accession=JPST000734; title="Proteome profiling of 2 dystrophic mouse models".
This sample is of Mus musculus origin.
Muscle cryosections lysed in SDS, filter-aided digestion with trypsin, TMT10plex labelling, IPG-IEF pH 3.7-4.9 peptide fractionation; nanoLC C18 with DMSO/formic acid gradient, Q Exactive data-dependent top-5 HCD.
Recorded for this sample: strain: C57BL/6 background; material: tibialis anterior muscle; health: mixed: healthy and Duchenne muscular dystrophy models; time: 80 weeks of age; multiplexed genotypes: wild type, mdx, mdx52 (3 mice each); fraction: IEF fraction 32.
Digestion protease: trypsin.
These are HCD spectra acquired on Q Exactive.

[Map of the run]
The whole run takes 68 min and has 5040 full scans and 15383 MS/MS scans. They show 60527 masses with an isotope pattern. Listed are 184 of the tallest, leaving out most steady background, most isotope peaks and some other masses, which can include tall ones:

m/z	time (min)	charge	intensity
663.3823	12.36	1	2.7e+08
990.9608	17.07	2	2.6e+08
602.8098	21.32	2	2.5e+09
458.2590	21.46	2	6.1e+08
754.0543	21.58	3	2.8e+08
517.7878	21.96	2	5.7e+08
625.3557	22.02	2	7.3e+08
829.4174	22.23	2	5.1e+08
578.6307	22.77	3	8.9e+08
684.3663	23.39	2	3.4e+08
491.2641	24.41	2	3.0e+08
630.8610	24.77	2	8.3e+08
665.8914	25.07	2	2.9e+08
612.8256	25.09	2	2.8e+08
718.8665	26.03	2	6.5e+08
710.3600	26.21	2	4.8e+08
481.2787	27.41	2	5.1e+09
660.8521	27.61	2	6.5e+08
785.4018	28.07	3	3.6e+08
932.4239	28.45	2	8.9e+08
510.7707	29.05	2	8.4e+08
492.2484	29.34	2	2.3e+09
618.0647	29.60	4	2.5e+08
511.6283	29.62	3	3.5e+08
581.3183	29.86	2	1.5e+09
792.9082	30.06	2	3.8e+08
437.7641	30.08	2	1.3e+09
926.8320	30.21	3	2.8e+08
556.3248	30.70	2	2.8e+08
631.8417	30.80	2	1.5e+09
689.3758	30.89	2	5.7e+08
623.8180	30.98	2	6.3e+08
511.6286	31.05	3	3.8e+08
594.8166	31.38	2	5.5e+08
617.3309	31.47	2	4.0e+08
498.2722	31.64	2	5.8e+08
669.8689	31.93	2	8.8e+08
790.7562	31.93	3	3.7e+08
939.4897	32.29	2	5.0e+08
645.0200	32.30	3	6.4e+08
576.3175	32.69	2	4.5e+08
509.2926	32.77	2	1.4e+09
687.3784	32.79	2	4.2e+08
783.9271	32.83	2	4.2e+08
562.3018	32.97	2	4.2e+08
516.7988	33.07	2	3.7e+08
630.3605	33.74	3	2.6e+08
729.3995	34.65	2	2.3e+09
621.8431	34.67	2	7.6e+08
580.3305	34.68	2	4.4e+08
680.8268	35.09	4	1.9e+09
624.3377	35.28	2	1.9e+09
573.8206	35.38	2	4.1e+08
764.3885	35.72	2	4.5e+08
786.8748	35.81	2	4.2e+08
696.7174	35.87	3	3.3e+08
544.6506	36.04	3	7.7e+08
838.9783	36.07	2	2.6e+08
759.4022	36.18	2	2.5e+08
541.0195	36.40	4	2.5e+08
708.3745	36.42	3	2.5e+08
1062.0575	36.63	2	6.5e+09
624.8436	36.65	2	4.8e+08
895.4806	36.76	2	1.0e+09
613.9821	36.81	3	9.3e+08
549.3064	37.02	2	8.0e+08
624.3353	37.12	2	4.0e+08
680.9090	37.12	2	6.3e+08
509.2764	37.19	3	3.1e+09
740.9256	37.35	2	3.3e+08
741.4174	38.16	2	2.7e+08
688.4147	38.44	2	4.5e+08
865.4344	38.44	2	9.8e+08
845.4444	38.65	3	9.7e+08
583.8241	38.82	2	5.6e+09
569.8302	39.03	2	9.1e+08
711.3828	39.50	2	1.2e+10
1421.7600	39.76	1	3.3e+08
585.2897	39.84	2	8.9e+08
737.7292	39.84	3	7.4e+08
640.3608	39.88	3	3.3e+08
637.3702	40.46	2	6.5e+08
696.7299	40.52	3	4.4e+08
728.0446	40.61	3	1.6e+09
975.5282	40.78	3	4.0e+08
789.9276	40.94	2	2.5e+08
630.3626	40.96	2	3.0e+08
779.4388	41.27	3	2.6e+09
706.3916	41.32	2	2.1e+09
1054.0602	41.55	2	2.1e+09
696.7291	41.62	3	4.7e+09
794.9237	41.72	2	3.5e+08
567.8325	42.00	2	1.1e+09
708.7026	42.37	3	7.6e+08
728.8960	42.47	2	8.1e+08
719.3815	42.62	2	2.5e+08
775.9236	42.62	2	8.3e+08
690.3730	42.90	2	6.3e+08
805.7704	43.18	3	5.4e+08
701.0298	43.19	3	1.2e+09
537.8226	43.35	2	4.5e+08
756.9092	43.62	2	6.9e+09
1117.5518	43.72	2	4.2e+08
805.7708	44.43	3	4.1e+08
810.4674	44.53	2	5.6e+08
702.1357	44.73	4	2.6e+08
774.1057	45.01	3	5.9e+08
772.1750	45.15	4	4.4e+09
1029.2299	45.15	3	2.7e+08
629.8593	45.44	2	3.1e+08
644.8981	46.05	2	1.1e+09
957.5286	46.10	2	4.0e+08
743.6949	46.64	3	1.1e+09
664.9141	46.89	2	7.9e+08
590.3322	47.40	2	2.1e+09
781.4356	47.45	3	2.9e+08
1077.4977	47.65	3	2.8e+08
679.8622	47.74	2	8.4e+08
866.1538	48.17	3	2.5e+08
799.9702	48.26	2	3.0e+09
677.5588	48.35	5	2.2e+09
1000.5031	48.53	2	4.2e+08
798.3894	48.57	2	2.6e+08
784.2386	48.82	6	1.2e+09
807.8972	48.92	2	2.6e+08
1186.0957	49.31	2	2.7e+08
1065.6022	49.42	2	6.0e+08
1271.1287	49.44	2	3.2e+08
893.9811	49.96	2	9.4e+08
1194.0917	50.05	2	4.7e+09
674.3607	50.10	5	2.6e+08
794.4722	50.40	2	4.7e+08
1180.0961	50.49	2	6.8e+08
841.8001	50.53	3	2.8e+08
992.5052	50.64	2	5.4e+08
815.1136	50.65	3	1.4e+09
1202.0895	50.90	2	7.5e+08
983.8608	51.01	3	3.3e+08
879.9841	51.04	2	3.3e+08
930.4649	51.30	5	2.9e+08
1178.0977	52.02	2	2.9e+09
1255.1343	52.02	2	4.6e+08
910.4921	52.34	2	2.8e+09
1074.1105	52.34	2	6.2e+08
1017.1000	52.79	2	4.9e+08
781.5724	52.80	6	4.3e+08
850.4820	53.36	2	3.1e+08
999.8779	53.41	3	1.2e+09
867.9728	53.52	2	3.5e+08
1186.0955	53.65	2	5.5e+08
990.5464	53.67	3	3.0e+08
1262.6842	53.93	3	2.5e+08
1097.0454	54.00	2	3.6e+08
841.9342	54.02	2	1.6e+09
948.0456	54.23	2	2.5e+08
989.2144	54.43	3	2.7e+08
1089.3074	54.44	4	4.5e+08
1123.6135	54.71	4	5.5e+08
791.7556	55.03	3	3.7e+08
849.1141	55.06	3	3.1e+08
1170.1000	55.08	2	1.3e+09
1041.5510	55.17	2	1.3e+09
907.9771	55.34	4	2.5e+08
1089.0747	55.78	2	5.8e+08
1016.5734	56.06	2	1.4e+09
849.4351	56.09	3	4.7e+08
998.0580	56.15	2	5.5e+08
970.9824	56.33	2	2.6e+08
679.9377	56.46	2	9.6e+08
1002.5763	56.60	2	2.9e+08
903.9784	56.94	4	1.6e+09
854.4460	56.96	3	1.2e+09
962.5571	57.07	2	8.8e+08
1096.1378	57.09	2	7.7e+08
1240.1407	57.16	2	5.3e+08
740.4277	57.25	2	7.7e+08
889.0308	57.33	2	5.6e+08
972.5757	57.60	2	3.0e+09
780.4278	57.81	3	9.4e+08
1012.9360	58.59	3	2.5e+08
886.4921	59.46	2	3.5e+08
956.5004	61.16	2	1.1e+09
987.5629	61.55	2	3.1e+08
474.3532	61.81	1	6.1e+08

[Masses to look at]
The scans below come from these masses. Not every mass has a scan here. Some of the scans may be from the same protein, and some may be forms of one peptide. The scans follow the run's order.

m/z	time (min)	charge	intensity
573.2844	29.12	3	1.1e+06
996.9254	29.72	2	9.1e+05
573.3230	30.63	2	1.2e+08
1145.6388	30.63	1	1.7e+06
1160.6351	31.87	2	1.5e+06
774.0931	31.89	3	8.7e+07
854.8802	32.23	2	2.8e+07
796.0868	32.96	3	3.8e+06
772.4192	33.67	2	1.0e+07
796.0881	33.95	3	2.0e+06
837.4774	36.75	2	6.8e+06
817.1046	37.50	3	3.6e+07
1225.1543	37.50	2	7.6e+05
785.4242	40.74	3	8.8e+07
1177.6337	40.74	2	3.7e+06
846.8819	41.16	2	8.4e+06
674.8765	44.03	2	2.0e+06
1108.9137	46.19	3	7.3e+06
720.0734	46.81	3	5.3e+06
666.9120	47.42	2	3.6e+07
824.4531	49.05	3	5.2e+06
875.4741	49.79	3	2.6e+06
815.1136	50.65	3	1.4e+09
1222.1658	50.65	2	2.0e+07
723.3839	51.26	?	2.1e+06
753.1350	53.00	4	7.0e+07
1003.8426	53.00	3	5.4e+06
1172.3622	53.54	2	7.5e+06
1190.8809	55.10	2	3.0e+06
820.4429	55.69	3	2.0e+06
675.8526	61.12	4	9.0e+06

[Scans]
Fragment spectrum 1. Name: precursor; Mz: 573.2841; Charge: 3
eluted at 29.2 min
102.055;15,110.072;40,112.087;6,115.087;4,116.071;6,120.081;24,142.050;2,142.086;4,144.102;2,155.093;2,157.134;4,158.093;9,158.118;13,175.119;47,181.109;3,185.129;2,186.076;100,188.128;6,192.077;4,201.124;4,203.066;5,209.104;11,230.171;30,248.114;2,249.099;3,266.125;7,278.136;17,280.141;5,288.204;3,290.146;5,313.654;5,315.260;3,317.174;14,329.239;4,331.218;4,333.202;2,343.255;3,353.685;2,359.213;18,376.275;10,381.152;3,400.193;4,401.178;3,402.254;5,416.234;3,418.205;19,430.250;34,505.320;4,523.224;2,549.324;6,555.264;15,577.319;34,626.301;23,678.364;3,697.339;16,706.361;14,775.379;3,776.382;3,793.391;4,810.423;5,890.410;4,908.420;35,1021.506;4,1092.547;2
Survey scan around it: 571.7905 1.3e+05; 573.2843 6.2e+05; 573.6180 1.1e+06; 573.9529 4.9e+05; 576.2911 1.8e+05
Peak labels:
  102.055 imm. E
  110.072 imm. H
  112.087 imm. R-NH3
  120.081 imm. F
  157.134 int LA-CO
  158.093 y(1)-NH3
  175.119 y(1)
  181.109 int AH-CO
  185.129 int LA
  203.066 int SD
  209.104 int AH
  230.171 tag ion
  266.125 int HQ
  278.136 y(4)++
  280.141 int AAH
  290.146 y(2)
  313.654 y(5)++
  331.218 a(1)
  359.213 b(1)
  381.152 int HQD
  400.193 y(3)-H2O
  401.178 y(3)-NH3
  402.254 a(2)
  418.205 y(3)
  430.250 b(2)
  549.324 a(3)
  555.264 y(4)
  577.319 b(3)
  626.301 y(5)
  678.364 a(4)
  697.339 y(6)
  706.361 b(4)
  775.379 b(5)-H2O
  793.391 b(5)
  810.423 y(7)
  890.410 b(6)-H2O
  908.420 b(6)
  1021.506 b(7)
  1092.547 b(8)
First choice: (tmt)-EAFESDLAAHQDR (99%)
From: Alpha-actinin-3 (Actn3, O88990) (or a close relative)

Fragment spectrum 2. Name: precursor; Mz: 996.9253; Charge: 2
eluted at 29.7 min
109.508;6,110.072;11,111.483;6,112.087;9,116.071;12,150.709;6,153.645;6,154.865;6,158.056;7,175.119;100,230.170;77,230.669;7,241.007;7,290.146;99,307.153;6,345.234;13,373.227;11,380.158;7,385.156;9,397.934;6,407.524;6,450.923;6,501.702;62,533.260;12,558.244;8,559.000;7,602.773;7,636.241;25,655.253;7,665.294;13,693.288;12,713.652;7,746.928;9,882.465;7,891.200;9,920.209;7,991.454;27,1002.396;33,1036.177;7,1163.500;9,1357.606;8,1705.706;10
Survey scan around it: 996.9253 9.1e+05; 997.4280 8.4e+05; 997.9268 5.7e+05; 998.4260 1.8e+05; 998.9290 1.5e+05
Peak labels:
  110.072 imm. H
  112.087 imm. R-NH3
  175.119 y(1)
  230.170 tag ion
  290.146 y(2)
  345.234 a(1)
  373.227 b(1)
  533.260 b(2)
  558.244 b(7)++
  636.241 y(5)
  665.294 a(3)
  693.288 b(3)
  991.454 y(8)
  1002.396 b(6)
  1163.500 y(10)
  1357.606 b(9)
First choice: (tmt)-E(me)C(cam)C(cam)HGDLLEC(cam)ADDR (90%)
From: Albumin (Alb, P07724)

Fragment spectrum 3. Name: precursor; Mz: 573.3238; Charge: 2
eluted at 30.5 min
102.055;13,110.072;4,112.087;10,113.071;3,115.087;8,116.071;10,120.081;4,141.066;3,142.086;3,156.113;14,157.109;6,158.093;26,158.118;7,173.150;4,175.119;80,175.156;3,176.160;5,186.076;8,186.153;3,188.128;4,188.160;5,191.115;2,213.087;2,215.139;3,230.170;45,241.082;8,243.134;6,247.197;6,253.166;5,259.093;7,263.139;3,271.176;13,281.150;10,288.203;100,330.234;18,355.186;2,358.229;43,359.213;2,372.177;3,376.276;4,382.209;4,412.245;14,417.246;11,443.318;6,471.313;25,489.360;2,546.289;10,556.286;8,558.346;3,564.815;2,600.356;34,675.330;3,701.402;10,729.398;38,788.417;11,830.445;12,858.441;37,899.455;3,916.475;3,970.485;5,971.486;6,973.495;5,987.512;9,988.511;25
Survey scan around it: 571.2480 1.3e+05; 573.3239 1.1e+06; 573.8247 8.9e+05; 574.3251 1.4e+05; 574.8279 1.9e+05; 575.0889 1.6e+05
Peak labels:
  102.055 imm. E
  112.087 imm. R-NH3
  157.109 y(1)-H2O
  158.093 y(1)-NH3
  175.119 y(1)
  215.139 int LE-CO
  230.170 tag ion
  241.082 int EE-H2O
  243.134 int LE
  259.093 int EE
  271.176 y(2)-NH3
  288.203 y(2)
  330.234 a(1)
  358.229 b(1)
  372.177 int LEE
  417.246 y(3)
  443.318 a(2)
  471.313 b(2)
  546.289 y(4)
  600.356 b(3)
  675.330 y(5)
  701.402 a(4)
  729.398 b(4)
  788.417 y(6)
  830.445 a(5)
  858.441 b(5)
First choice: (tmt)-QLEEELR (99%)
From: a variant or close relative of Tropomyosin beta chain (Tpm2, P58774)

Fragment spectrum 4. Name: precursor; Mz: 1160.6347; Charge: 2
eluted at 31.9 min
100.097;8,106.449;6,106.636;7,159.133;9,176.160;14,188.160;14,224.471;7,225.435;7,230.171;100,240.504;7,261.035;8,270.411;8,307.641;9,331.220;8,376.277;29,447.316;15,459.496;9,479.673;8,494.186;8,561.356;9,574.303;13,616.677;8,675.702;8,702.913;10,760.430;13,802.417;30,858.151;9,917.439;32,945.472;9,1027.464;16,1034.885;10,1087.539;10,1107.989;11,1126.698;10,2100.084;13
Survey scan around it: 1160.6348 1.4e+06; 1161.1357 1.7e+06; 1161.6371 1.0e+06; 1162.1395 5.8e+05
Peak labels:
  230.171 tag ion
  331.220 b(1)
  376.277 y(1)
  447.316 y(2)
  561.356 y(3)
  574.303 b(3)
  802.417 b(5)
  917.439 b(6)
First choice: (tmt)-TENLDDEEK(tmt)LNNAK(tmt) (99%)
From: Plastin-2 (Lcp1, Q61233)

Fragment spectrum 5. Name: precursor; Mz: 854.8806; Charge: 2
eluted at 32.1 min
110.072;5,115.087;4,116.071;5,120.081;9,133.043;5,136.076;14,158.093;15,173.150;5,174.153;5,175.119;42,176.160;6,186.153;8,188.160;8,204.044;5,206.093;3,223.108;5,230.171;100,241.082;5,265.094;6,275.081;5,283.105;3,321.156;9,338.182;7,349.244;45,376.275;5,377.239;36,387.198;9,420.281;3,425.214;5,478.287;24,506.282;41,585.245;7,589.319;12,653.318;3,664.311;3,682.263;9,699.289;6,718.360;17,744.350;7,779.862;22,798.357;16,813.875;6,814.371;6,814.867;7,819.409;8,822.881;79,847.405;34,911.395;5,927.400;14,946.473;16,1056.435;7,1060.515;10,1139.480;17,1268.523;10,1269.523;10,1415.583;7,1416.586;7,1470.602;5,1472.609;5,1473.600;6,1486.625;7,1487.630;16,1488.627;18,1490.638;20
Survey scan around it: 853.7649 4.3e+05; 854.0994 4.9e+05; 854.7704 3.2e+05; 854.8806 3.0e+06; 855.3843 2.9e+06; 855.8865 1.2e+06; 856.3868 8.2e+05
Peak labels:
  120.081 imm. F
  133.043 imm. C(cam)
  136.076 imm. Y
  158.093 y(1)-NH3
  175.119 y(1)
  230.171 tag ion
  321.156 y(2)-NH3
  338.182 y(2)
  349.244 a(1)
  377.239 b(1)
  425.214 y(3)
  478.287 a(2)
  506.282 b(2)
  585.245 y(4)
  589.319 b(3)-CH4SO
  653.318 b(3)
  682.263 y(5)-NH3
  699.289 y(5)
  718.360 b(4)-CH4SO
  798.357 y(6)
  822.881 parent-CH4SO++
  847.405 b(5)-CH4SO
  911.395 b(5)
  927.400 y(7)
  946.473 b(6)-CH4SO
  1056.435 y(8)
  1060.515 b(7)-CH4SO
  1139.480 y(9)-CH4SO
  1268.523 y(10)-CH4SO
  1269.523 y(10)-CH4SO isotope
First choice: (tmt)-FEM(ox)EEVNC(cam)SYR (99%)
From: Isoform 3 of Titin (Ttn, A2ASS6-3)

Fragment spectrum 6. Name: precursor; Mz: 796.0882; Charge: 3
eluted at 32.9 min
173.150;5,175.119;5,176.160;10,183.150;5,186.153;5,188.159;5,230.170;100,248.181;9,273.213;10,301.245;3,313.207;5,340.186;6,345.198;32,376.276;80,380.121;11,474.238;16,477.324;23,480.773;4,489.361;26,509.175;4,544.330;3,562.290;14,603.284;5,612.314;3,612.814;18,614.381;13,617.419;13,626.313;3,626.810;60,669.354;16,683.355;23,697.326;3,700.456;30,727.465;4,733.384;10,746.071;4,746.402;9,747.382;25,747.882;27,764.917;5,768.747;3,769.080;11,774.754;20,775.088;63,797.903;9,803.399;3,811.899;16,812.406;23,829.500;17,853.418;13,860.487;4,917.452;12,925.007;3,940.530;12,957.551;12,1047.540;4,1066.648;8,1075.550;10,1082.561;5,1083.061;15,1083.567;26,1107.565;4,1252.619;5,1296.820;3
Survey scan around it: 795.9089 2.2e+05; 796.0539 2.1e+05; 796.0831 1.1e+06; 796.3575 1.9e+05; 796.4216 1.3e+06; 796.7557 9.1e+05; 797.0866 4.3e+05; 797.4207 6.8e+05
Peak labels:
  230.170 tag ion
  345.198 b(1)
  376.276 y(1)
  474.238 b(2)
  480.773 b(4)++
  489.361 y(2)
  562.290 b(5)++
  603.284 b(3)
  617.419 y(3)
  626.810 b(6)++
  683.355 b(7)++
  700.456 y(4)-CH4SO
  747.382 b(8)++
  747.882 b(8)++ isotope
  774.754 parent-CH4SO+++
  811.899 b(9)++
  812.406 b(9)++ isotope
  829.500 y(5)-CH4SO
  957.551 y(6)-CH4SO
  1252.619 b(6)
First choice: (tmt)-DEEK(tmt)M(diox)ELQEM(ox)QLK(tmt) (90%)
From: Tropomyosin beta chain (Tpm2, P58774)

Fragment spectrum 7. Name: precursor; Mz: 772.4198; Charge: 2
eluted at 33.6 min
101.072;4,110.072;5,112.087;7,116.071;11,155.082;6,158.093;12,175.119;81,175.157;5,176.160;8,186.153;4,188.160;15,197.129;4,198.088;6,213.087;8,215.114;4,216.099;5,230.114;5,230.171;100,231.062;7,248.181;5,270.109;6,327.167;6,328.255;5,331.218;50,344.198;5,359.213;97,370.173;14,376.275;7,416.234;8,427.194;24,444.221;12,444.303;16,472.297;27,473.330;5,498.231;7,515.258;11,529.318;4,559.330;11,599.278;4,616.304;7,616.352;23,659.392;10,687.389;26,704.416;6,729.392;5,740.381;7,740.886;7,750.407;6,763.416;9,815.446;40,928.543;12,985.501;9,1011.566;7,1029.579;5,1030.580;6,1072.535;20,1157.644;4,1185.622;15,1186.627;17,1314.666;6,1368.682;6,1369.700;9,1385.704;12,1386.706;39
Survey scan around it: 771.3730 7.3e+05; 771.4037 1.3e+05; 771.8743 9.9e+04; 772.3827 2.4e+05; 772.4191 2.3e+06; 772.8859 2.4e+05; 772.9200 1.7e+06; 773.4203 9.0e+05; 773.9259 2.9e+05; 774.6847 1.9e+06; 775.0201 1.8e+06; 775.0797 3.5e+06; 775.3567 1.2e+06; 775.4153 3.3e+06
Peak labels:
  101.072 imm. Q
  112.087 imm. R-NH3
  155.082 int GP
  158.093 y(1)-NH3
  175.119 y(1)
  198.088 int SGA-H2O
  213.087 int PD
  216.099 int SGA
  230.114 int TAG
  230.171 tag ion
  270.109 int GPD
  327.167 int TAGP
  331.218 a(1)
  359.213 b(1)
  370.173 y(3)-NH3
  427.194 y(4)-NH3
  444.221 y(4)
  444.303 a(2)
  472.297 b(2)
  498.231 y(5)-NH3
  515.258 y(5)
  559.330 b(3)
  599.278 y(6)-NH3
  616.304 y(6)
  616.352 b(4)
  659.392 a(5)
  687.389 b(5)
  729.392 y(7)
  763.416 parent-H2O++
  815.446 b(6)
  985.501 y(10)
  1011.566 b(8)-H2O
  1029.579 b(8)
  1030.580 b(8) isotope
  1072.535 y(11)
  1157.644 b(10)
  1185.622 y(12)
  1186.627 y(12) isotope
First choice: (tmt)-EISGAQLTAGPDR (99%)
From: Immunoglobulin-like and fibronectin type III domain-containing protein 1 (Igfn1, Q3KNY0)

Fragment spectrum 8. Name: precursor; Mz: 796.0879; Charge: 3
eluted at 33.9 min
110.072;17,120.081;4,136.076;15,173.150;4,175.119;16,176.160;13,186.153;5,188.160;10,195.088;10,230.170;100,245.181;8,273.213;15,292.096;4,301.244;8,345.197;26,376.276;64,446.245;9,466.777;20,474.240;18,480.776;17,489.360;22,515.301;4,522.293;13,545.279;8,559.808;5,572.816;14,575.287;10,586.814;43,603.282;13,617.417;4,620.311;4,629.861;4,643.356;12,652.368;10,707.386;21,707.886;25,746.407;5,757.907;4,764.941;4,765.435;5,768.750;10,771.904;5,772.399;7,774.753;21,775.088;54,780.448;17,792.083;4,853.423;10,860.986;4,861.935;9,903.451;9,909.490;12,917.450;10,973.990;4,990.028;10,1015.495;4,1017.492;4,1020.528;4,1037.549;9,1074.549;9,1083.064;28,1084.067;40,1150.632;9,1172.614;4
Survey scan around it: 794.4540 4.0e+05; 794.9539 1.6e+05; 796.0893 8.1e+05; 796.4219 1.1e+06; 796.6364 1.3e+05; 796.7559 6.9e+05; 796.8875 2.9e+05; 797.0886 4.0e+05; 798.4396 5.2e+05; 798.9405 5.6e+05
Same precursor as scan 6. A modification may sit on another residue here, which would move the fragments between the two sites. The peaks in common include that scan's b(1), b(2), b(3), b(4)++, y(1), y(2) and y(3).
Peak labels:
  230.170 tag ion
  245.181 y(2)++
  345.197 b(1)
  376.276 y(1)
  446.245 a(2)
  474.240 b(2)
  480.776 b(4)++
  489.360 y(2)
  575.287 a(3)
  603.282 b(3)
  617.417 y(3)
  774.753 parent-CH4SO+++
  775.088 parent-CH4SO+++ isotope
  780.448 y(4)
  909.490 y(5)
  1020.528 y(6)-NH3
  1037.549 y(6)
  1150.632 y(7)
  1172.614 b(6)-CH4SO
First choice: (tmt)-DEEK(tmt)M(ox)ELQEM(diox)QLK(tmt) (90%)
From: Tropomyosin beta chain (Tpm2, P58774)

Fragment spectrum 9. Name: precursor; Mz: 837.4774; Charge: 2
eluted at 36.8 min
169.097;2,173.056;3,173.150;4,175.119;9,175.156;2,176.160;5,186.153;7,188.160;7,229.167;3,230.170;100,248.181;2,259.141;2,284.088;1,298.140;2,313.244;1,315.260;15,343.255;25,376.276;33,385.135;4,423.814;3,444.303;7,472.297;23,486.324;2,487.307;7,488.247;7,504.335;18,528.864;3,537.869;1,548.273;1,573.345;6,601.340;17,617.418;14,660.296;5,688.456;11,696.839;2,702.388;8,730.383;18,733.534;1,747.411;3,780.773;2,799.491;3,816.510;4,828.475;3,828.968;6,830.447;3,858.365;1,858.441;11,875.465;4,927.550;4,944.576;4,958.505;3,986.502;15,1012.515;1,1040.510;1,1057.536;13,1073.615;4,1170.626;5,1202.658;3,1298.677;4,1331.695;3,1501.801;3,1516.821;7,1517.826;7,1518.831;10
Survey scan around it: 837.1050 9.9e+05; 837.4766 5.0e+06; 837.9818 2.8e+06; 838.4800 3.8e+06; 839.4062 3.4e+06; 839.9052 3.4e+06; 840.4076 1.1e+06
Peak labels:
  230.170 tag ion
  315.260 a(1)
  343.255 b(1)
  376.276 y(1)
  444.303 a(2)
  472.297 b(2)
  486.324 y(2)-H2O
  487.307 y(2)-NH3
  504.335 y(2)
  573.345 a(3)
  601.340 b(3)
  617.418 y(3)
  688.456 y(4)
  702.388 a(4)
  730.383 b(4)
  799.491 y(5)-NH3
  816.510 y(5)
  828.475 parent-H2O++
  828.968 parent-NH3++
  830.447 a(5)
  858.441 b(5)
  927.550 y(6)-NH3
  944.576 y(6)
  958.505 a(6)
  986.502 b(6)
  1040.510 b(7)-NH3
  1057.536 b(7)
  1073.615 y(7)
  1170.626 b(8)
  1202.658 y(8)
  1298.677 b(9)
  1331.695 y(9)
First choice: (tmt)-LEEEQQALQK(tmt) (99%)
From: Tropomyosin beta chain (Tpm2, P58774)

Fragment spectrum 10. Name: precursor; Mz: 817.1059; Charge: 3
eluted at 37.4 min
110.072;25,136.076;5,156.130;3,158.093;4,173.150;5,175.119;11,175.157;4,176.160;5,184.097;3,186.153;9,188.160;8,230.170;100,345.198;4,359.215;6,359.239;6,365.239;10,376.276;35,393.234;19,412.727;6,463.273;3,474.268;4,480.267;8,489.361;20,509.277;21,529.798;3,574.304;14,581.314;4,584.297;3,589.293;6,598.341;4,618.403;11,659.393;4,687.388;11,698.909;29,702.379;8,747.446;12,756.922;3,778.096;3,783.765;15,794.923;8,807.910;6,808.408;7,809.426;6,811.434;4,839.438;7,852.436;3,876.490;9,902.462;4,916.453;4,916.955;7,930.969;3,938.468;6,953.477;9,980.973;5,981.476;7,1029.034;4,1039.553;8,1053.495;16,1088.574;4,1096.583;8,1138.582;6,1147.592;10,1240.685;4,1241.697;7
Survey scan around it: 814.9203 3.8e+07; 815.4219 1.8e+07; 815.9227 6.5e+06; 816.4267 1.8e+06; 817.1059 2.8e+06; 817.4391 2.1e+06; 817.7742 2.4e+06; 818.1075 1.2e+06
Peak labels:
  136.076 imm. Y
  230.170 tag ion
  365.239 a(1)
  376.276 y(1)
  393.234 b(1)
  480.267 b(2)
  489.361 y(2)
  581.314 b(3)
  618.403 y(3)
  698.909 y(7)++
  747.446 y(4)
  809.426 b(4)
  811.434 parent-NH3+++
  876.490 y(5)
  916.453 b(10)++
  916.955 b(10)++ isotope
  938.468 b(5)
  980.973 b(11)++
  981.476 b(11)++ isotope
  1029.034 y(12)++
  1039.553 y(6)
  1053.495 b(6)
First choice: (tmt)-YSTK(succ)EDK(tmt)YEEEIK(tmt) (90%)
From: Tropomyosin beta chain (Tpm2, P58774)

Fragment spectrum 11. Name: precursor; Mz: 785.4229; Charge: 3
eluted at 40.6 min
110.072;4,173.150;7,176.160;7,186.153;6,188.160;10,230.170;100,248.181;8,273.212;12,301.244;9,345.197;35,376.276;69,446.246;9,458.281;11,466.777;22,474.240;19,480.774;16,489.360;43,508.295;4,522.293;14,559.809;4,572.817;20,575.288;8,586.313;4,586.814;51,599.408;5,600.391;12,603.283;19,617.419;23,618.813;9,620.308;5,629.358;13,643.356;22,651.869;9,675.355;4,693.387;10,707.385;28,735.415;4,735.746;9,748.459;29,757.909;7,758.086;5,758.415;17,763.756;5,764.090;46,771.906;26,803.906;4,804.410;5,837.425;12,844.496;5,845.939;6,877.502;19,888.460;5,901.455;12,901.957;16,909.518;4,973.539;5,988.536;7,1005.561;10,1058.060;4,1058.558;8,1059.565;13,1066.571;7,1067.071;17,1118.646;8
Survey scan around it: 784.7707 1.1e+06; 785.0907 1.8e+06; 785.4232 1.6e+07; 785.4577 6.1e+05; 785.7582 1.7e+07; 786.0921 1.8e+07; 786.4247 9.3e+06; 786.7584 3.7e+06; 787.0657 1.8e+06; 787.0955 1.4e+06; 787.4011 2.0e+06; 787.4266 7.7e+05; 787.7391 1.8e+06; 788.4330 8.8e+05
Against scan 8, the neutral mass is about 31.99 Da lighter. Shared peaks include scan 8's b(1), b(2), b(3), b(4)++, y(1), y(2) and y(3). Shifted by that mass: that scan's y(4) to 748.459, y(5) to 877.502, y(6) to 1005.561, y(7) to 1118.646.
Peak labels:
  230.170 tag ion
  345.197 b(1)
  376.276 y(1)
  446.246 a(2)
  474.240 b(2)
  480.774 b(4)++
  489.360 y(2)
  575.288 a(3)
  599.408 y(3)-H2O
  600.391 y(3)-NH3
  603.283 b(3)
  617.419 y(3)
  618.813 b(6)++
  675.355 b(7)++
  748.459 y(4)
  764.090 parent-CH4SO+++
  803.906 b(9)++
  804.410 b(9)++ isotope
  877.502 y(5)
  988.536 y(6)-NH3
  1005.561 y(6)
  1118.646 y(7)
First choice: (tmt)-DEEK(tmt)M(ox)ELQEMQLK(tmt) (99%)
From: Tropomyosin beta chain (Tpm2, P58774)

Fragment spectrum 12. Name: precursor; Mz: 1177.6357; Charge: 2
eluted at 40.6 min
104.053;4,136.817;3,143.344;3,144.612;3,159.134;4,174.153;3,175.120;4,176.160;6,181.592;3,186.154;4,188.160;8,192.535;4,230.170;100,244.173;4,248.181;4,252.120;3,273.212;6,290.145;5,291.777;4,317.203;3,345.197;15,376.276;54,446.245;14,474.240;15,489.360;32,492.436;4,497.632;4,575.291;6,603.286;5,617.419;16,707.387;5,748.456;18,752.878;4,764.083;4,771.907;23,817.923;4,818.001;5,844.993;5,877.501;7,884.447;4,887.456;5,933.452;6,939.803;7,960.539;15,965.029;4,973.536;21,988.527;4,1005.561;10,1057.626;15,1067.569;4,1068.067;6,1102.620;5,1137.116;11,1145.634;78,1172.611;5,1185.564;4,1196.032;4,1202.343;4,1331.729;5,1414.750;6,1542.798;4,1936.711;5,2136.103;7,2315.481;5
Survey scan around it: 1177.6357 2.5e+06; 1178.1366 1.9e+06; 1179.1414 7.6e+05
Same neutral mass as scan 11, in a different charge state and at about the same time. The peaks in common include scan 11's b(2), b(3), y(1), y(2), y(3), y(4), y(5) and y(6).
Peak labels:
  104.053 imm. M
  230.170 tag ion
  317.203 a(1)
  345.197 b(1)
  376.276 y(1)
  446.245 a(2)
  474.240 b(2)
  489.360 y(2)
  575.291 a(3)
  603.286 b(3)
  617.419 y(3)
  748.456 y(4)
  877.501 y(5)
  933.452 b(11)++
  960.539 b(4)
  988.527 y(6)-NH3
  1005.561 y(6)
  1145.634 parent-CH4SO++
  1542.798 b(9)-CH4SO
First choice: (tmt)-DEEK(tmt)M(ox)ELQEMQLK(tmt) (99%)
From: Tropomyosin beta chain (Tpm2, P58774)

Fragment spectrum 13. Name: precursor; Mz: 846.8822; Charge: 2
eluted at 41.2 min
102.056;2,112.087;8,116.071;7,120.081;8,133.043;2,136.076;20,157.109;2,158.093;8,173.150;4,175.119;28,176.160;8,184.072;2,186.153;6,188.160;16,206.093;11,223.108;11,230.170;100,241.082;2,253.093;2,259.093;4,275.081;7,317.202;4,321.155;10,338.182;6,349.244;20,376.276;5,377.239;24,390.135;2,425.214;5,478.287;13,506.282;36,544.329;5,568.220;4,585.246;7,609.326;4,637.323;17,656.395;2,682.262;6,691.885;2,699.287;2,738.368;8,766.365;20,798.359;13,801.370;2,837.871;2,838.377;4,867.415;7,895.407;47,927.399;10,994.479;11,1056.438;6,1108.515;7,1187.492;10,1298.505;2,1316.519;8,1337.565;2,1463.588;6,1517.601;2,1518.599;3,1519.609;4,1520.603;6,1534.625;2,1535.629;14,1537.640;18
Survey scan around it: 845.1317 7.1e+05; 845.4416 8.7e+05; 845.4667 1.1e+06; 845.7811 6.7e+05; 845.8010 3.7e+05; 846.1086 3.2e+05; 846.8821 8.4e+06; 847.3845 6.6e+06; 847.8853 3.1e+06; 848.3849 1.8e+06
Compared with scan 5, the neutral mass is about 16.00 Da lighter. The peaks in common include that scan's y(1), y(2), y(3), y(4), y(5), y(6), y(7) and y(8). Moved by the same mass: scan 5's b(3) to 637.323, b(5) to 895.407.
Peak labels:
  102.056 imm. E
  112.087 imm. R-NH3
  120.081 imm. F
  133.043 imm. C(cam)
  136.076 imm. Y
  157.109 y(1)-H2O
  158.093 y(1)-NH3
  175.119 y(1)
  230.170 tag ion
  241.082 int EE-H2O
  259.093 int EE
  275.081 int NC(cam)
  321.155 y(2)-NH3
  338.182 y(2)
  349.244 a(1)
  377.239 b(1)
  390.135 int EME
  425.214 y(3)
  478.287 a(2)
  506.282 b(2)
  568.220 y(4)-NH3
  585.246 y(4)
  609.326 a(3)
  637.323 b(3)
  682.262 y(5)-NH3
  699.287 y(5)
  738.368 a(4)
  766.365 b(4)
  798.359 y(6)
  837.871 parent-H2O++
  838.377 parent-NH3++
  867.415 a(5)
  895.407 b(5)
  927.399 y(7)
  994.479 b(6)
  1056.438 y(8)
  1108.515 b(7)
  1187.492 y(9)
  1298.505 y(10)-H2O
  1316.519 y(10)
  1337.565 b(9)-H2O
First choice: (tmt)-FEMEEVNC(cam)SYR (99%)
From: Isoform 3 of Titin (Ttn, A2ASS6-3)

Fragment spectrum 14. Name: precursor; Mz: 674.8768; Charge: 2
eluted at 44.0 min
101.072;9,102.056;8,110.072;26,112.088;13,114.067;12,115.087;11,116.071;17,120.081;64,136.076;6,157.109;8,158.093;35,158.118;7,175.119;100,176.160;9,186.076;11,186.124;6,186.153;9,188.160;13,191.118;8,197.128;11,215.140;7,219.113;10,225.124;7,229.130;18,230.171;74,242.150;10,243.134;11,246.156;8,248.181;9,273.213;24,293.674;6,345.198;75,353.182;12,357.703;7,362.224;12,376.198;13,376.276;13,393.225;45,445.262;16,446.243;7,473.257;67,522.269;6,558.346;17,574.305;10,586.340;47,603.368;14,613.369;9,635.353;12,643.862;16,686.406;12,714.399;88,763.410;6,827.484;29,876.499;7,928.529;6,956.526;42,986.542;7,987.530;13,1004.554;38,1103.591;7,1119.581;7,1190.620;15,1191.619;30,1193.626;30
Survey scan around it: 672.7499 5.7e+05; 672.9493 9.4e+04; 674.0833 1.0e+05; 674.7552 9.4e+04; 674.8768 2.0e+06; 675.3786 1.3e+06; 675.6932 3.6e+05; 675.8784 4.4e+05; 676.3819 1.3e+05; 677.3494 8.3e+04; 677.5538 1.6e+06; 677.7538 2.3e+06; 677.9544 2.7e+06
Peak labels:
  101.072 imm. Q
  102.056 imm. E
  112.088 imm. R-NH3
  120.081 imm. F
  157.109 y(1)-H2O
  158.093 y(1)-NH3
  175.119 y(1)
  191.118 int FA-CO
  215.140 int LE-CO
  219.113 int FA
  225.124 int LE-H2O
  229.130 y(2)-NH3
  230.171 tag ion
  242.150 int QL
  243.134 int LE
  246.156 y(2)
  345.198 b(1)
  376.198 y(3)-NH3
  393.225 y(3)
  445.262 a(2)
  473.257 b(2)
  522.269 y(4)
  558.346 a(3)
  586.340 b(3)
  635.353 y(5)
  686.406 a(4)
  714.399 b(4)
  763.410 y(6)
  827.484 b(5)
  876.499 y(7)
  928.529 a(6)
  956.526 b(6)
  986.542 y(8)-H2O
  987.530 y(8)-NH3
  1004.554 y(8)
  1103.591 b(7)
First choice: (tmt)-DQLQLEFAR (99%)
From: Alpha-actinin-3 (Actn3, O88990)

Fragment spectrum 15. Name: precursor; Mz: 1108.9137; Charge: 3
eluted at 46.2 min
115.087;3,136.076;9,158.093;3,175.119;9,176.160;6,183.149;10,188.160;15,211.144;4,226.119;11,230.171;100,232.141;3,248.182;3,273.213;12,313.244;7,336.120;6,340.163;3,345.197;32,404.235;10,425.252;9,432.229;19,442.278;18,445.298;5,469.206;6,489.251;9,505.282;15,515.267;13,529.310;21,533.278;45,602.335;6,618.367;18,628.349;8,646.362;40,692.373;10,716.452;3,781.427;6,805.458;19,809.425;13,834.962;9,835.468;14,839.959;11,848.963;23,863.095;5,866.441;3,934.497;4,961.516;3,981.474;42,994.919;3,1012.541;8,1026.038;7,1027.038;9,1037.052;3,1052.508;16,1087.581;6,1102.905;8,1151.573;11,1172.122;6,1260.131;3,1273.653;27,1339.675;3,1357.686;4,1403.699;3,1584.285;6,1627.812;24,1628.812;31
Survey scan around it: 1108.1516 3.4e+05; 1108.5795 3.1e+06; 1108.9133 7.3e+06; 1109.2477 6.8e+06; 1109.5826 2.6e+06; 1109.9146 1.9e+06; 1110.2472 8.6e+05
Peak labels:
  136.076 imm. Y
  158.093 y(1)-NH3
  175.119 y(1)
  183.149 int PL-CO
  211.144 int PL
  226.119 int PQ
  230.171 tag ion
  232.141 y(2)
  336.120 int YGD
  340.163 int PQN
  345.197 b(1)
  404.235 a(2)
  425.252 y(4)-NH3
  432.229 b(2)
  442.278 y(4)
  445.298 int SK(tmt)
  469.206 int EPQN
  505.282 a(3)
  515.267 b(3)-H2O
  529.310 y(5)
  533.278 b(3)
  618.367 a(4)
  628.349 b(4)-H2O
  646.362 b(4)
  692.373 y(6)
  781.427 a(5)
  805.458 y(7)
  809.425 b(5)
  839.959 b(12)-H2O++
  848.963 b(12)++
  866.441 b(6)
  934.497 y(8)
  961.516 b(14)++
  981.474 b(7)
  1026.038 b(15)++
  1052.508 b(8)
  1102.905 parent-NH3+++
  1151.573 b(9)
  1172.122 y(19)++
  1260.131 b(19)++
  1273.653 y(11)
  1627.812 y(14)
  1628.812 y(14) isotope
First choice: (tmt)-DSTIYGDAVTSK(tmt)PQEPQNELYSPLGR as its M+1 isotope (99%)
From: Immunoglobulin-like and fibronectin type III domain-containing protein 1 (Igfn1, Q3KNY0)

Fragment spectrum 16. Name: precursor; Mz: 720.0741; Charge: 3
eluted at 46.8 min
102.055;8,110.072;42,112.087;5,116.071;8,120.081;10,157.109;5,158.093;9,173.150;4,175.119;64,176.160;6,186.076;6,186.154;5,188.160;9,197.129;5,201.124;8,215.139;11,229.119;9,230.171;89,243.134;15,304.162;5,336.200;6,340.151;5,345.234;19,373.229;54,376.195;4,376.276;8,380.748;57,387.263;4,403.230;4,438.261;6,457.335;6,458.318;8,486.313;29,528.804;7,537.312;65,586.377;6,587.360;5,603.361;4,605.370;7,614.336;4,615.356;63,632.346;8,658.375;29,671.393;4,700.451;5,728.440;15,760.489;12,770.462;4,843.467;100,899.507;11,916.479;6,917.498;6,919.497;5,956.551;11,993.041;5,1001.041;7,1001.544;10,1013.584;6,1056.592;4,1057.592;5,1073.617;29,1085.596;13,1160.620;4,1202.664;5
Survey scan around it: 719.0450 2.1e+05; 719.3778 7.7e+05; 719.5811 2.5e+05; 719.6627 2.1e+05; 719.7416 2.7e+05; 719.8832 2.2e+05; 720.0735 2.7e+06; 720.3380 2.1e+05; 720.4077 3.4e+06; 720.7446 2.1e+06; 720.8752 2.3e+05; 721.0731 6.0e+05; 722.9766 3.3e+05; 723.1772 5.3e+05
Peak labels:
  102.055 imm. E
  112.087 imm. R-NH3
  157.109 y(1)-H2O
  158.093 y(1)-NH3
  175.119 y(1)
  201.124 int ID-CO
  215.139 int IE-CO
  229.119 int ID
  230.171 tag ion
  243.134 int IE
  304.162 y(2)
  345.234 a(1)
  373.229 b(1)
  380.748 y(4)++
  403.230 y(3)
  438.261 y(5)++
  457.335 int K(tmt)V
  458.318 a(2)
  486.313 b(2)
  528.804 y(7)-NH3++
  537.312 y(7)++
  586.377 int K(tmt)VE
  587.360 a(3)
  615.356 b(3)
  658.375 y(9)++
  671.393 int PTDK(tmt)
  728.440 b(4)
  760.489 y(4)
  770.462 int PTDK(tmt)V
  843.467 b(5)
  899.507 int PTDK(tmt)VE
  956.551 b(6)
  1056.592 y(7)-NH3
  1057.592 a(7)
  1073.617 y(7)
  1085.596 b(7)
  1202.664 y(8)
First choice: (tmt)-E(me)IEIDIEPTDK(tmt)VER (90%)
From: Ubiquitin-like protein NEDD8 (Nedd8, P29595)

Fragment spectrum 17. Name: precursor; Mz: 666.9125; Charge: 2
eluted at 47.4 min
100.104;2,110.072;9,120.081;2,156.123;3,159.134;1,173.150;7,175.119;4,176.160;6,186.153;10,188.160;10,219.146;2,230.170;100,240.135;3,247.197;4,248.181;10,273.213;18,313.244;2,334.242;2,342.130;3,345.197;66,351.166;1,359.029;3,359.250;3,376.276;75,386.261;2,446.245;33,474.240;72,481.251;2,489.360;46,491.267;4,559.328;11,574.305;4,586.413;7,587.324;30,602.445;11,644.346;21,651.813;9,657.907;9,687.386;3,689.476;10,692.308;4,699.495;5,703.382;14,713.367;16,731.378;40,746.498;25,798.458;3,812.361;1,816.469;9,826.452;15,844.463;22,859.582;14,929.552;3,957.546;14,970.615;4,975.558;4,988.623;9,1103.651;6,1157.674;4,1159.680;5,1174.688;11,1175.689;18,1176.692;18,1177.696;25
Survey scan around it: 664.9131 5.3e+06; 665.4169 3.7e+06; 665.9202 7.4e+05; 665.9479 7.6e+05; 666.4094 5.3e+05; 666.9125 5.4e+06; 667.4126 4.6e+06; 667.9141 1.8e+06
Peak labels:
  230.170 tag ion
  345.197 b(1)
  359.250 y(1)-NH3
  376.276 y(1)
  446.245 a(2)
  474.240 b(2)
  489.360 y(2)
  559.328 a(3)
  587.324 b(3)
  602.445 y(3)
  644.346 b(4)
  657.907 parent-H2O++
  689.476 y(4)
  703.382 a(5)
  713.367 b(5)-H2O
  731.378 b(5)
  746.498 y(5)
  816.469 a(6)
  826.452 b(6)-H2O
  844.463 b(6)
  859.582 y(6)
  929.552 a(7)
  957.546 b(7)
  970.615 y(7)-H2O
  988.623 y(7)
First choice: (tmt)-DELGSILK(tmt) (99%)
From: Parvalbumin alpha (Pvalb, P32848)

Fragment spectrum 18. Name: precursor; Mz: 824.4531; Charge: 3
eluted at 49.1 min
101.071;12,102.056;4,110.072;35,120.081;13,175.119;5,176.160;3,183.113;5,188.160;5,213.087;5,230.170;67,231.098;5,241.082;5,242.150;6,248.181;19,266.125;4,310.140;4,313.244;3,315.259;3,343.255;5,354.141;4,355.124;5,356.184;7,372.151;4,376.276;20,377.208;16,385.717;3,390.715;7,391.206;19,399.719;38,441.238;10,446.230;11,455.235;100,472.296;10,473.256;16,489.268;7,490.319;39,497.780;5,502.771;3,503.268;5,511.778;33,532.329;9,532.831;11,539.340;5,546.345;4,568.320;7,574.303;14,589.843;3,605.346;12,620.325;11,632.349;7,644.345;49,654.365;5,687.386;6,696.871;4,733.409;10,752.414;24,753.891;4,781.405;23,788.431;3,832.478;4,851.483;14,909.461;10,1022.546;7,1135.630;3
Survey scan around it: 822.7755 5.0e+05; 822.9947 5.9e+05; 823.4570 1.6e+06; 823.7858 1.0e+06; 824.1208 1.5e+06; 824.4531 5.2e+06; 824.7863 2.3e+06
Peak labels: none
First choice: unassigned

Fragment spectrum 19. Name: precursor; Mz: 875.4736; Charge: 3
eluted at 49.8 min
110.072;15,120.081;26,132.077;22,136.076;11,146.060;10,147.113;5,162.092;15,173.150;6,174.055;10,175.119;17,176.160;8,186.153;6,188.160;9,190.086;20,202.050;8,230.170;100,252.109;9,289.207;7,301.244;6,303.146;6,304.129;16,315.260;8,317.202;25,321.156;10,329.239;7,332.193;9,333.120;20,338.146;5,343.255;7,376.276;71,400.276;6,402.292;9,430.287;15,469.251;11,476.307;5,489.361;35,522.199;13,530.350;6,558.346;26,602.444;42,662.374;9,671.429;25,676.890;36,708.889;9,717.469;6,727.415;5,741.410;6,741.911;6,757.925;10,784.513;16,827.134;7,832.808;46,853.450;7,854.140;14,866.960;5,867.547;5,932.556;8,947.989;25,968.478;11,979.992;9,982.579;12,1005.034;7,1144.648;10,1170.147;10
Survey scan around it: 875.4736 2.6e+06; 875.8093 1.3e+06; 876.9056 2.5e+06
Peak labels:
  230.170 tag ion
  289.207 a(1)
  317.202 b(1)
  376.276 y(1)
  402.292 a(2)
  430.287 b(2)
  489.361 y(2)
  530.350 a(3)
  558.346 b(3)
  602.444 y(3)
  671.429 b(4)
  708.889 b(10)++
  717.469 y(4)
  784.513 b(5)
  854.140 parent-CH4SO+++
  867.547 b(6)-CH4SO
  932.556 y(6)
  982.579 b(7)-CH4SO
  1144.648 y(8)-CH4SO
First choice: (tmt)-SLQLLM(ox)DRVDEM(ox)SQDIIK(tmt) (99%)
From: Eukaryotic translation initiation factor 3 subunit H (Eif3h, Q91WK2)

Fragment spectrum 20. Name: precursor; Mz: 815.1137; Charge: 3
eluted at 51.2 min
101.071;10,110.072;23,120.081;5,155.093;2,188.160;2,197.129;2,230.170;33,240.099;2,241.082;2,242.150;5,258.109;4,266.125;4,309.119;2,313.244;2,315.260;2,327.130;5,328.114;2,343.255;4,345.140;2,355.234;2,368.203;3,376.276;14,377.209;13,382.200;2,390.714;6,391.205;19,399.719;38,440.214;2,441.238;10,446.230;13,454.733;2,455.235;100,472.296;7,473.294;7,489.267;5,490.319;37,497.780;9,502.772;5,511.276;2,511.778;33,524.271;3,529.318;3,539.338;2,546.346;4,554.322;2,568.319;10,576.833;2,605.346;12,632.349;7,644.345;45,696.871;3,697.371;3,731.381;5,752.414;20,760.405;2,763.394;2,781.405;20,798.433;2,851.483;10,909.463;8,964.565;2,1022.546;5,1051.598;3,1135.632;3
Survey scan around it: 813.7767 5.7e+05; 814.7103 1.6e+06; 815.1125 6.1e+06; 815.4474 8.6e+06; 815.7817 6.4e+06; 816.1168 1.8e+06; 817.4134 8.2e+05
Peak labels:
  101.071 imm. Q
  110.072 imm. H
  120.081 imm. F
  230.170 tag ion
  240.099 int QE-H2O
  242.150 int QL
  258.109 int QE
  266.125 int HQ
  315.260 a(1)
  327.130 int QES-H2O
  343.255 b(1)
  345.140 int QES
  355.234 int QLL
  376.276 y(1)
  382.200 b(5)-H2O++
  391.205 b(5)++
  446.230 b(6)-H2O++
  455.235 b(6)++
  472.296 b(2)
  473.294 y(2)-NH3
  490.319 y(2)
  502.772 b(7)-H2O++
  511.778 b(7)++
  529.318 b(3)
  568.319 b(8)++
  605.346 y(3)
  632.349 b(9)++
  644.345 b(4)
  696.871 b(10)++
  697.371 b(10)++ isotope
  731.381 b(11)-H2O++
  752.414 y(4)
  763.394 b(5)-H2O
  781.405 b(5)
  851.483 y(5)
  909.463 b(6)
  964.565 y(6)
  1022.546 b(7)
  1051.598 y(7)
  1135.632 b(8)
First choice: (tmt)-LEGDHQLLQESLVFDNK(tmt) (99%)
From: Alpha-actinin-3 (Actn3, O88990)

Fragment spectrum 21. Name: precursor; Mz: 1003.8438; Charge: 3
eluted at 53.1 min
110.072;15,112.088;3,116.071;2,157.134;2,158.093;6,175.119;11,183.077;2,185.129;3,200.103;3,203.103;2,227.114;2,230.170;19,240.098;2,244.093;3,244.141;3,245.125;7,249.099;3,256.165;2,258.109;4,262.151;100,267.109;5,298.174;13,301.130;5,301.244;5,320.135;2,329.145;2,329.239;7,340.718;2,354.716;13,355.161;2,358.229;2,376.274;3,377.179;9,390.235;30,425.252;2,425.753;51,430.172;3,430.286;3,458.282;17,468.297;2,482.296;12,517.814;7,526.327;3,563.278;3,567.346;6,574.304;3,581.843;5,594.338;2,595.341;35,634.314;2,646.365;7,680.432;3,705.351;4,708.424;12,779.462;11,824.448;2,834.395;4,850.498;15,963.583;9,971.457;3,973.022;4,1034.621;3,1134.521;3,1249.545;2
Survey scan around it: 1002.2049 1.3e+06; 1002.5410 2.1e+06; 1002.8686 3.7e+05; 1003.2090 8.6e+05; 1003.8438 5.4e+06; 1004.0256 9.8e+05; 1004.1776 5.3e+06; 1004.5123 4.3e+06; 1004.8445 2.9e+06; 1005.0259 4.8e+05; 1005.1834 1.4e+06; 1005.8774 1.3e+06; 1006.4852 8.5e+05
Peak labels:
  110.072 imm. H
  112.088 imm. R-NH3
  157.134 int IA-CO
  158.093 y(1)-NH3
  175.119 y(1)
  185.129 int IA
  200.103 int AQ
  230.170 tag ion
  240.098 int QE-H2O
  244.093 int NE
  244.141 y(2)-H2O
  245.125 y(2)-NH3
  249.099 int EH-H2O
  256.165 int IAA
  258.109 int QE
  262.151 y(2)
  267.109 int EH
  298.174 b(3)++
  301.130 int YH
  301.244 a(1)
  329.145 int AQE
  329.239 b(1)
  354.716 b(4)++
  377.179 y(3)
  390.235 b(5)++
  425.753 b(6)++
  430.172 int YHE
  430.286 a(2)
  458.282 b(2)
  482.296 b(7)++
  517.814 b(8)++
  563.278 y(5)
  567.346 a(3)
  581.843 b(9)++
  595.341 b(3)
  634.314 y(6)
  646.365 b(10)++
  680.432 a(4)
  705.351 y(7)
  708.424 b(4)
  779.462 b(5)
  824.448 b(13)++
  834.395 y(8)
  850.498 b(6)
  963.583 b(7)
  971.457 y(9)
  1034.621 b(8)
  1134.521 y(10)
  1249.545 y(11)
First choice: (tmt)-VEHIAALAQELNELDYHEAASVN(deam)SR (99%)
From: Alpha-actinin-3 (Actn3, O88990)

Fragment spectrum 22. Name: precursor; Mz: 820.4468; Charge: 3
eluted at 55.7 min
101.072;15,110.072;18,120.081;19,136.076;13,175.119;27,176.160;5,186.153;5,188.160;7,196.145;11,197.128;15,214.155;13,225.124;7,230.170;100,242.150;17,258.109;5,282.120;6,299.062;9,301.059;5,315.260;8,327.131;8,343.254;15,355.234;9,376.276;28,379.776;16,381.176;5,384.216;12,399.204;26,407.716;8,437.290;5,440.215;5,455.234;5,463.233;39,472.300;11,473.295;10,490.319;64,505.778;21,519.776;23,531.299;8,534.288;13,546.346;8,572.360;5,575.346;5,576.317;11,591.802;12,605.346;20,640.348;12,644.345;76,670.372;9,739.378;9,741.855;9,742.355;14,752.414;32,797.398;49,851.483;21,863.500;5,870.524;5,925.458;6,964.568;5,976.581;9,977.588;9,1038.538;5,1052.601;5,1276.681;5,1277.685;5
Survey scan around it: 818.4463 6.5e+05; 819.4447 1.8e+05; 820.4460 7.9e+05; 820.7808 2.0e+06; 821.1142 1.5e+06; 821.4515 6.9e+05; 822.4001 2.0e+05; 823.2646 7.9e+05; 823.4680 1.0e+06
Against scan 20, this peptide measures about 16.00 Da heavier. The peaks in common include that scan's b(2), b(4), y(1), y(2), y(3), y(4), y(5) and y(6). Shifted by that mass, divided by the ion's charge: that scan's b(5) to 797.398, b(5)++ to 399.204, b(6) to 925.458, b(6)++ to 463.233, b(7) to 1038.538.
Peak labels:
  101.072 imm. Q
  110.072 imm. H
  120.081 imm. F
  214.155 int QL-CO
  230.170 tag ion
  242.150 int QL
  258.109 int QE
  282.120 int H(ox)Q
  315.260 a(1)
  343.254 b(1)
  355.234 int QLL
  376.276 y(1)
  399.204 b(5)++
  463.233 b(6)++
  472.300 b(2)
  473.295 y(2)-NH3
  490.319 y(2)
  519.776 b(7)++
  576.317 b(8)++
  605.346 y(3)
  640.348 b(9)++
  644.345 b(4)
  739.378 b(11)-H2O++
  752.414 y(4)
  797.398 b(5)
  851.483 y(5)
  925.458 b(6)
  964.568 y(6)
  1038.538 b(7)
First choice: (tmt)-LEGDH(ox)QLLQESLVFDNK(tmt) (90%)
From: Alpha-actinin-3 (Actn3, O88990)

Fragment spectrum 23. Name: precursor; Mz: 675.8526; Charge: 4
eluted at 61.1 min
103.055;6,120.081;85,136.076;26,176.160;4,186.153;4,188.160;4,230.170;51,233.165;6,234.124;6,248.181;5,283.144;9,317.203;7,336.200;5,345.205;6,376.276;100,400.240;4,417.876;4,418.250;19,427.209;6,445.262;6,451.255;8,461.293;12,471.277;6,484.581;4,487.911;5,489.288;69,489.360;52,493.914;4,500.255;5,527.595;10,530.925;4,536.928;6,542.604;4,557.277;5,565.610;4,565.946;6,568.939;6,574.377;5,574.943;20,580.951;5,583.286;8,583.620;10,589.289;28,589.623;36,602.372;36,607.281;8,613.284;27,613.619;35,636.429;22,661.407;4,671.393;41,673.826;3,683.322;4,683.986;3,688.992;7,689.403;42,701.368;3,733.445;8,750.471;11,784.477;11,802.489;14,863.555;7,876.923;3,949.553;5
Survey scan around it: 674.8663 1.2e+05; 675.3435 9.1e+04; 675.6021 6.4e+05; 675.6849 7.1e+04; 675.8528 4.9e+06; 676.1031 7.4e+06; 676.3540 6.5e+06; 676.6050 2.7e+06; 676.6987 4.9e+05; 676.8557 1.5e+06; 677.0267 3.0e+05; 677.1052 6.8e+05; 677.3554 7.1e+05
Peak labels:
  120.081 imm. F
  136.076 imm. Y
  230.170 tag ion
  317.203 b(1)
  376.276 y(1)
  400.240 b(2)-H2O
  418.250 b(2)
  461.293 a(3)
  471.277 b(3)-H2O
  489.288 b(3)
  489.360 y(2)
  574.377 a(4)
  602.372 b(4)
  636.429 y(3)
  661.407 a(5)
  671.393 b(5)-H2O
  673.826 y(9)++
  689.403 b(5)
  733.445 y(4)-NH3
  750.471 y(4)
  784.477 b(6)-H2O
  802.489 b(6)
  863.555 y(5)
  949.553 b(7)
First choice: (tmt)-STAISLFYELSENDLNFIK(tmt) + a calcium ion in place of two protons (+37.947 Da) (site open) (90%)
From: Elongation factor 2 (Eef2, P58252)

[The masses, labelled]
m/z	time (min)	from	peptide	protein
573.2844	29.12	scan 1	(tmt)-EAFESDLAAHQDR	Actn3 (or a close relative)
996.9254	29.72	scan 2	(tmt)-E(me)C(cam)C(cam)HGDLLEC(cam)ADDR	Alb
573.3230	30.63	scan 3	(tmt)-QLEEELR	a variant or close relative of Tpm2
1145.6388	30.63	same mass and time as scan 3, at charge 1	(tmt)-QLEEELR	a variant or close relative of Tpm2
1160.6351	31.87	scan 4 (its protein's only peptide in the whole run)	(tmt)-TENLDDEEK(tmt)LNNAK(tmt)	Lcp1 (rests on one peptide)
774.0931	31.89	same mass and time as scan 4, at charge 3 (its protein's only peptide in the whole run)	(tmt)-TENLDDEEK(tmt)LNNAK(tmt)	Lcp1 (rests on one peptide)
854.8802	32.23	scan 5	(tmt)-FEM(ox)EEVNC(cam)SYR	Ttn
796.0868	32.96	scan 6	(tmt)-DEEK(tmt)M(diox)ELQEM(ox)QLK(tmt)	Tpm2
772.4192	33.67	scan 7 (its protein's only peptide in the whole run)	(tmt)-EISGAQLTAGPDR	Igfn1 (rests on one peptide)
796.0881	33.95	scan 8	(tmt)-DEEK(tmt)M(ox)ELQEM(diox)QLK(tmt)	Tpm2
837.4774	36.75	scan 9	(tmt)-LEEEQQALQK(tmt)	Tpm2
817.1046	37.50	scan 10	(tmt)-YSTK(succ)EDK(tmt)YEEEIK(tmt)	Tpm2
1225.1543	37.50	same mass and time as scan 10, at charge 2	(tmt)-YSTK(succ)EDK(tmt)YEEEIK(tmt)	Tpm2
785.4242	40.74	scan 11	(tmt)-DEEK(tmt)M(ox)ELQEMQLK(tmt)	Tpm2
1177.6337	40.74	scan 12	(tmt)-DEEK(tmt)M(ox)ELQEMQLK(tmt)	Tpm2
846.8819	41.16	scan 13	(tmt)-FEMEEVNC(cam)SYR	Ttn
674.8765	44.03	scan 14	(tmt)-DQLQLEFAR	Actn3
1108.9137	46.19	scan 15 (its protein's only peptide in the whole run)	(tmt)-DSTIYGDAVTSK(tmt)PQEPQNELYSPLGR as its M+1 isotope	Igfn1 (rests on one peptide)
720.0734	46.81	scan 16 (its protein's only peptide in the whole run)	(tmt)-E(me)IEIDIEPTDK(tmt)VER	Nedd8 (rests on one peptide)
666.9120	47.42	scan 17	(tmt)-DELGSILK(tmt)	Pvalb
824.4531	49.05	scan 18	unknown	-
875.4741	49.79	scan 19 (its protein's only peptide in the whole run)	(tmt)-SLQLLM(ox)DRVDEM(ox)SQDIIK(tmt)	Eif3h (rests on one peptide)
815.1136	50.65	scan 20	(tmt)-LEGDHQLLQESLVFDNK(tmt)	Actn3
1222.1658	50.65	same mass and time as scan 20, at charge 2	(tmt)-LEGDHQLLQESLVFDNK(tmt)	Actn3
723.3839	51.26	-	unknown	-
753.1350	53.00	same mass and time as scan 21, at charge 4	(tmt)-VEHIAALAQELNELDYHEAASVN(deam)SR	Actn3
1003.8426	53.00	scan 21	(tmt)-VEHIAALAQELNELDYHEAASVN(deam)SR	Actn3
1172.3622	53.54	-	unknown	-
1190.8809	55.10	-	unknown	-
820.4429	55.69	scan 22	(tmt)-LEGDH(ox)QLLQESLVFDNK(tmt)	Actn3
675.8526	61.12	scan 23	(tmt)-STAISLFYELSENDLNFIK(tmt) + a calcium ion in place of two protons (+37.947 Da) (site open)	Eef2

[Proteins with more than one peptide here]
- Scans 1, 14, 20, 21 and 22: 4 peptides of Alpha-actinin-3 (Actn3, O88990). These scans cover residues 451-488, 521-529 and 701-717 of its 900 residues. 1 of the peptides could also come from a close relative.
- Scans 3, 6, 8, 9, 10, 11 and 12: 4 peptides of Tropomyosin beta chain (Tpm2, P58774) or of its close relatives.
- Scans 7 and 15: 2 peptides of Immunoglobulin-like and fibronectin type III domain-containing protein 1 (Igfn1, Q3KNY0). These scans cover residues 602-614 and 1863-1888 of its 2849 residues.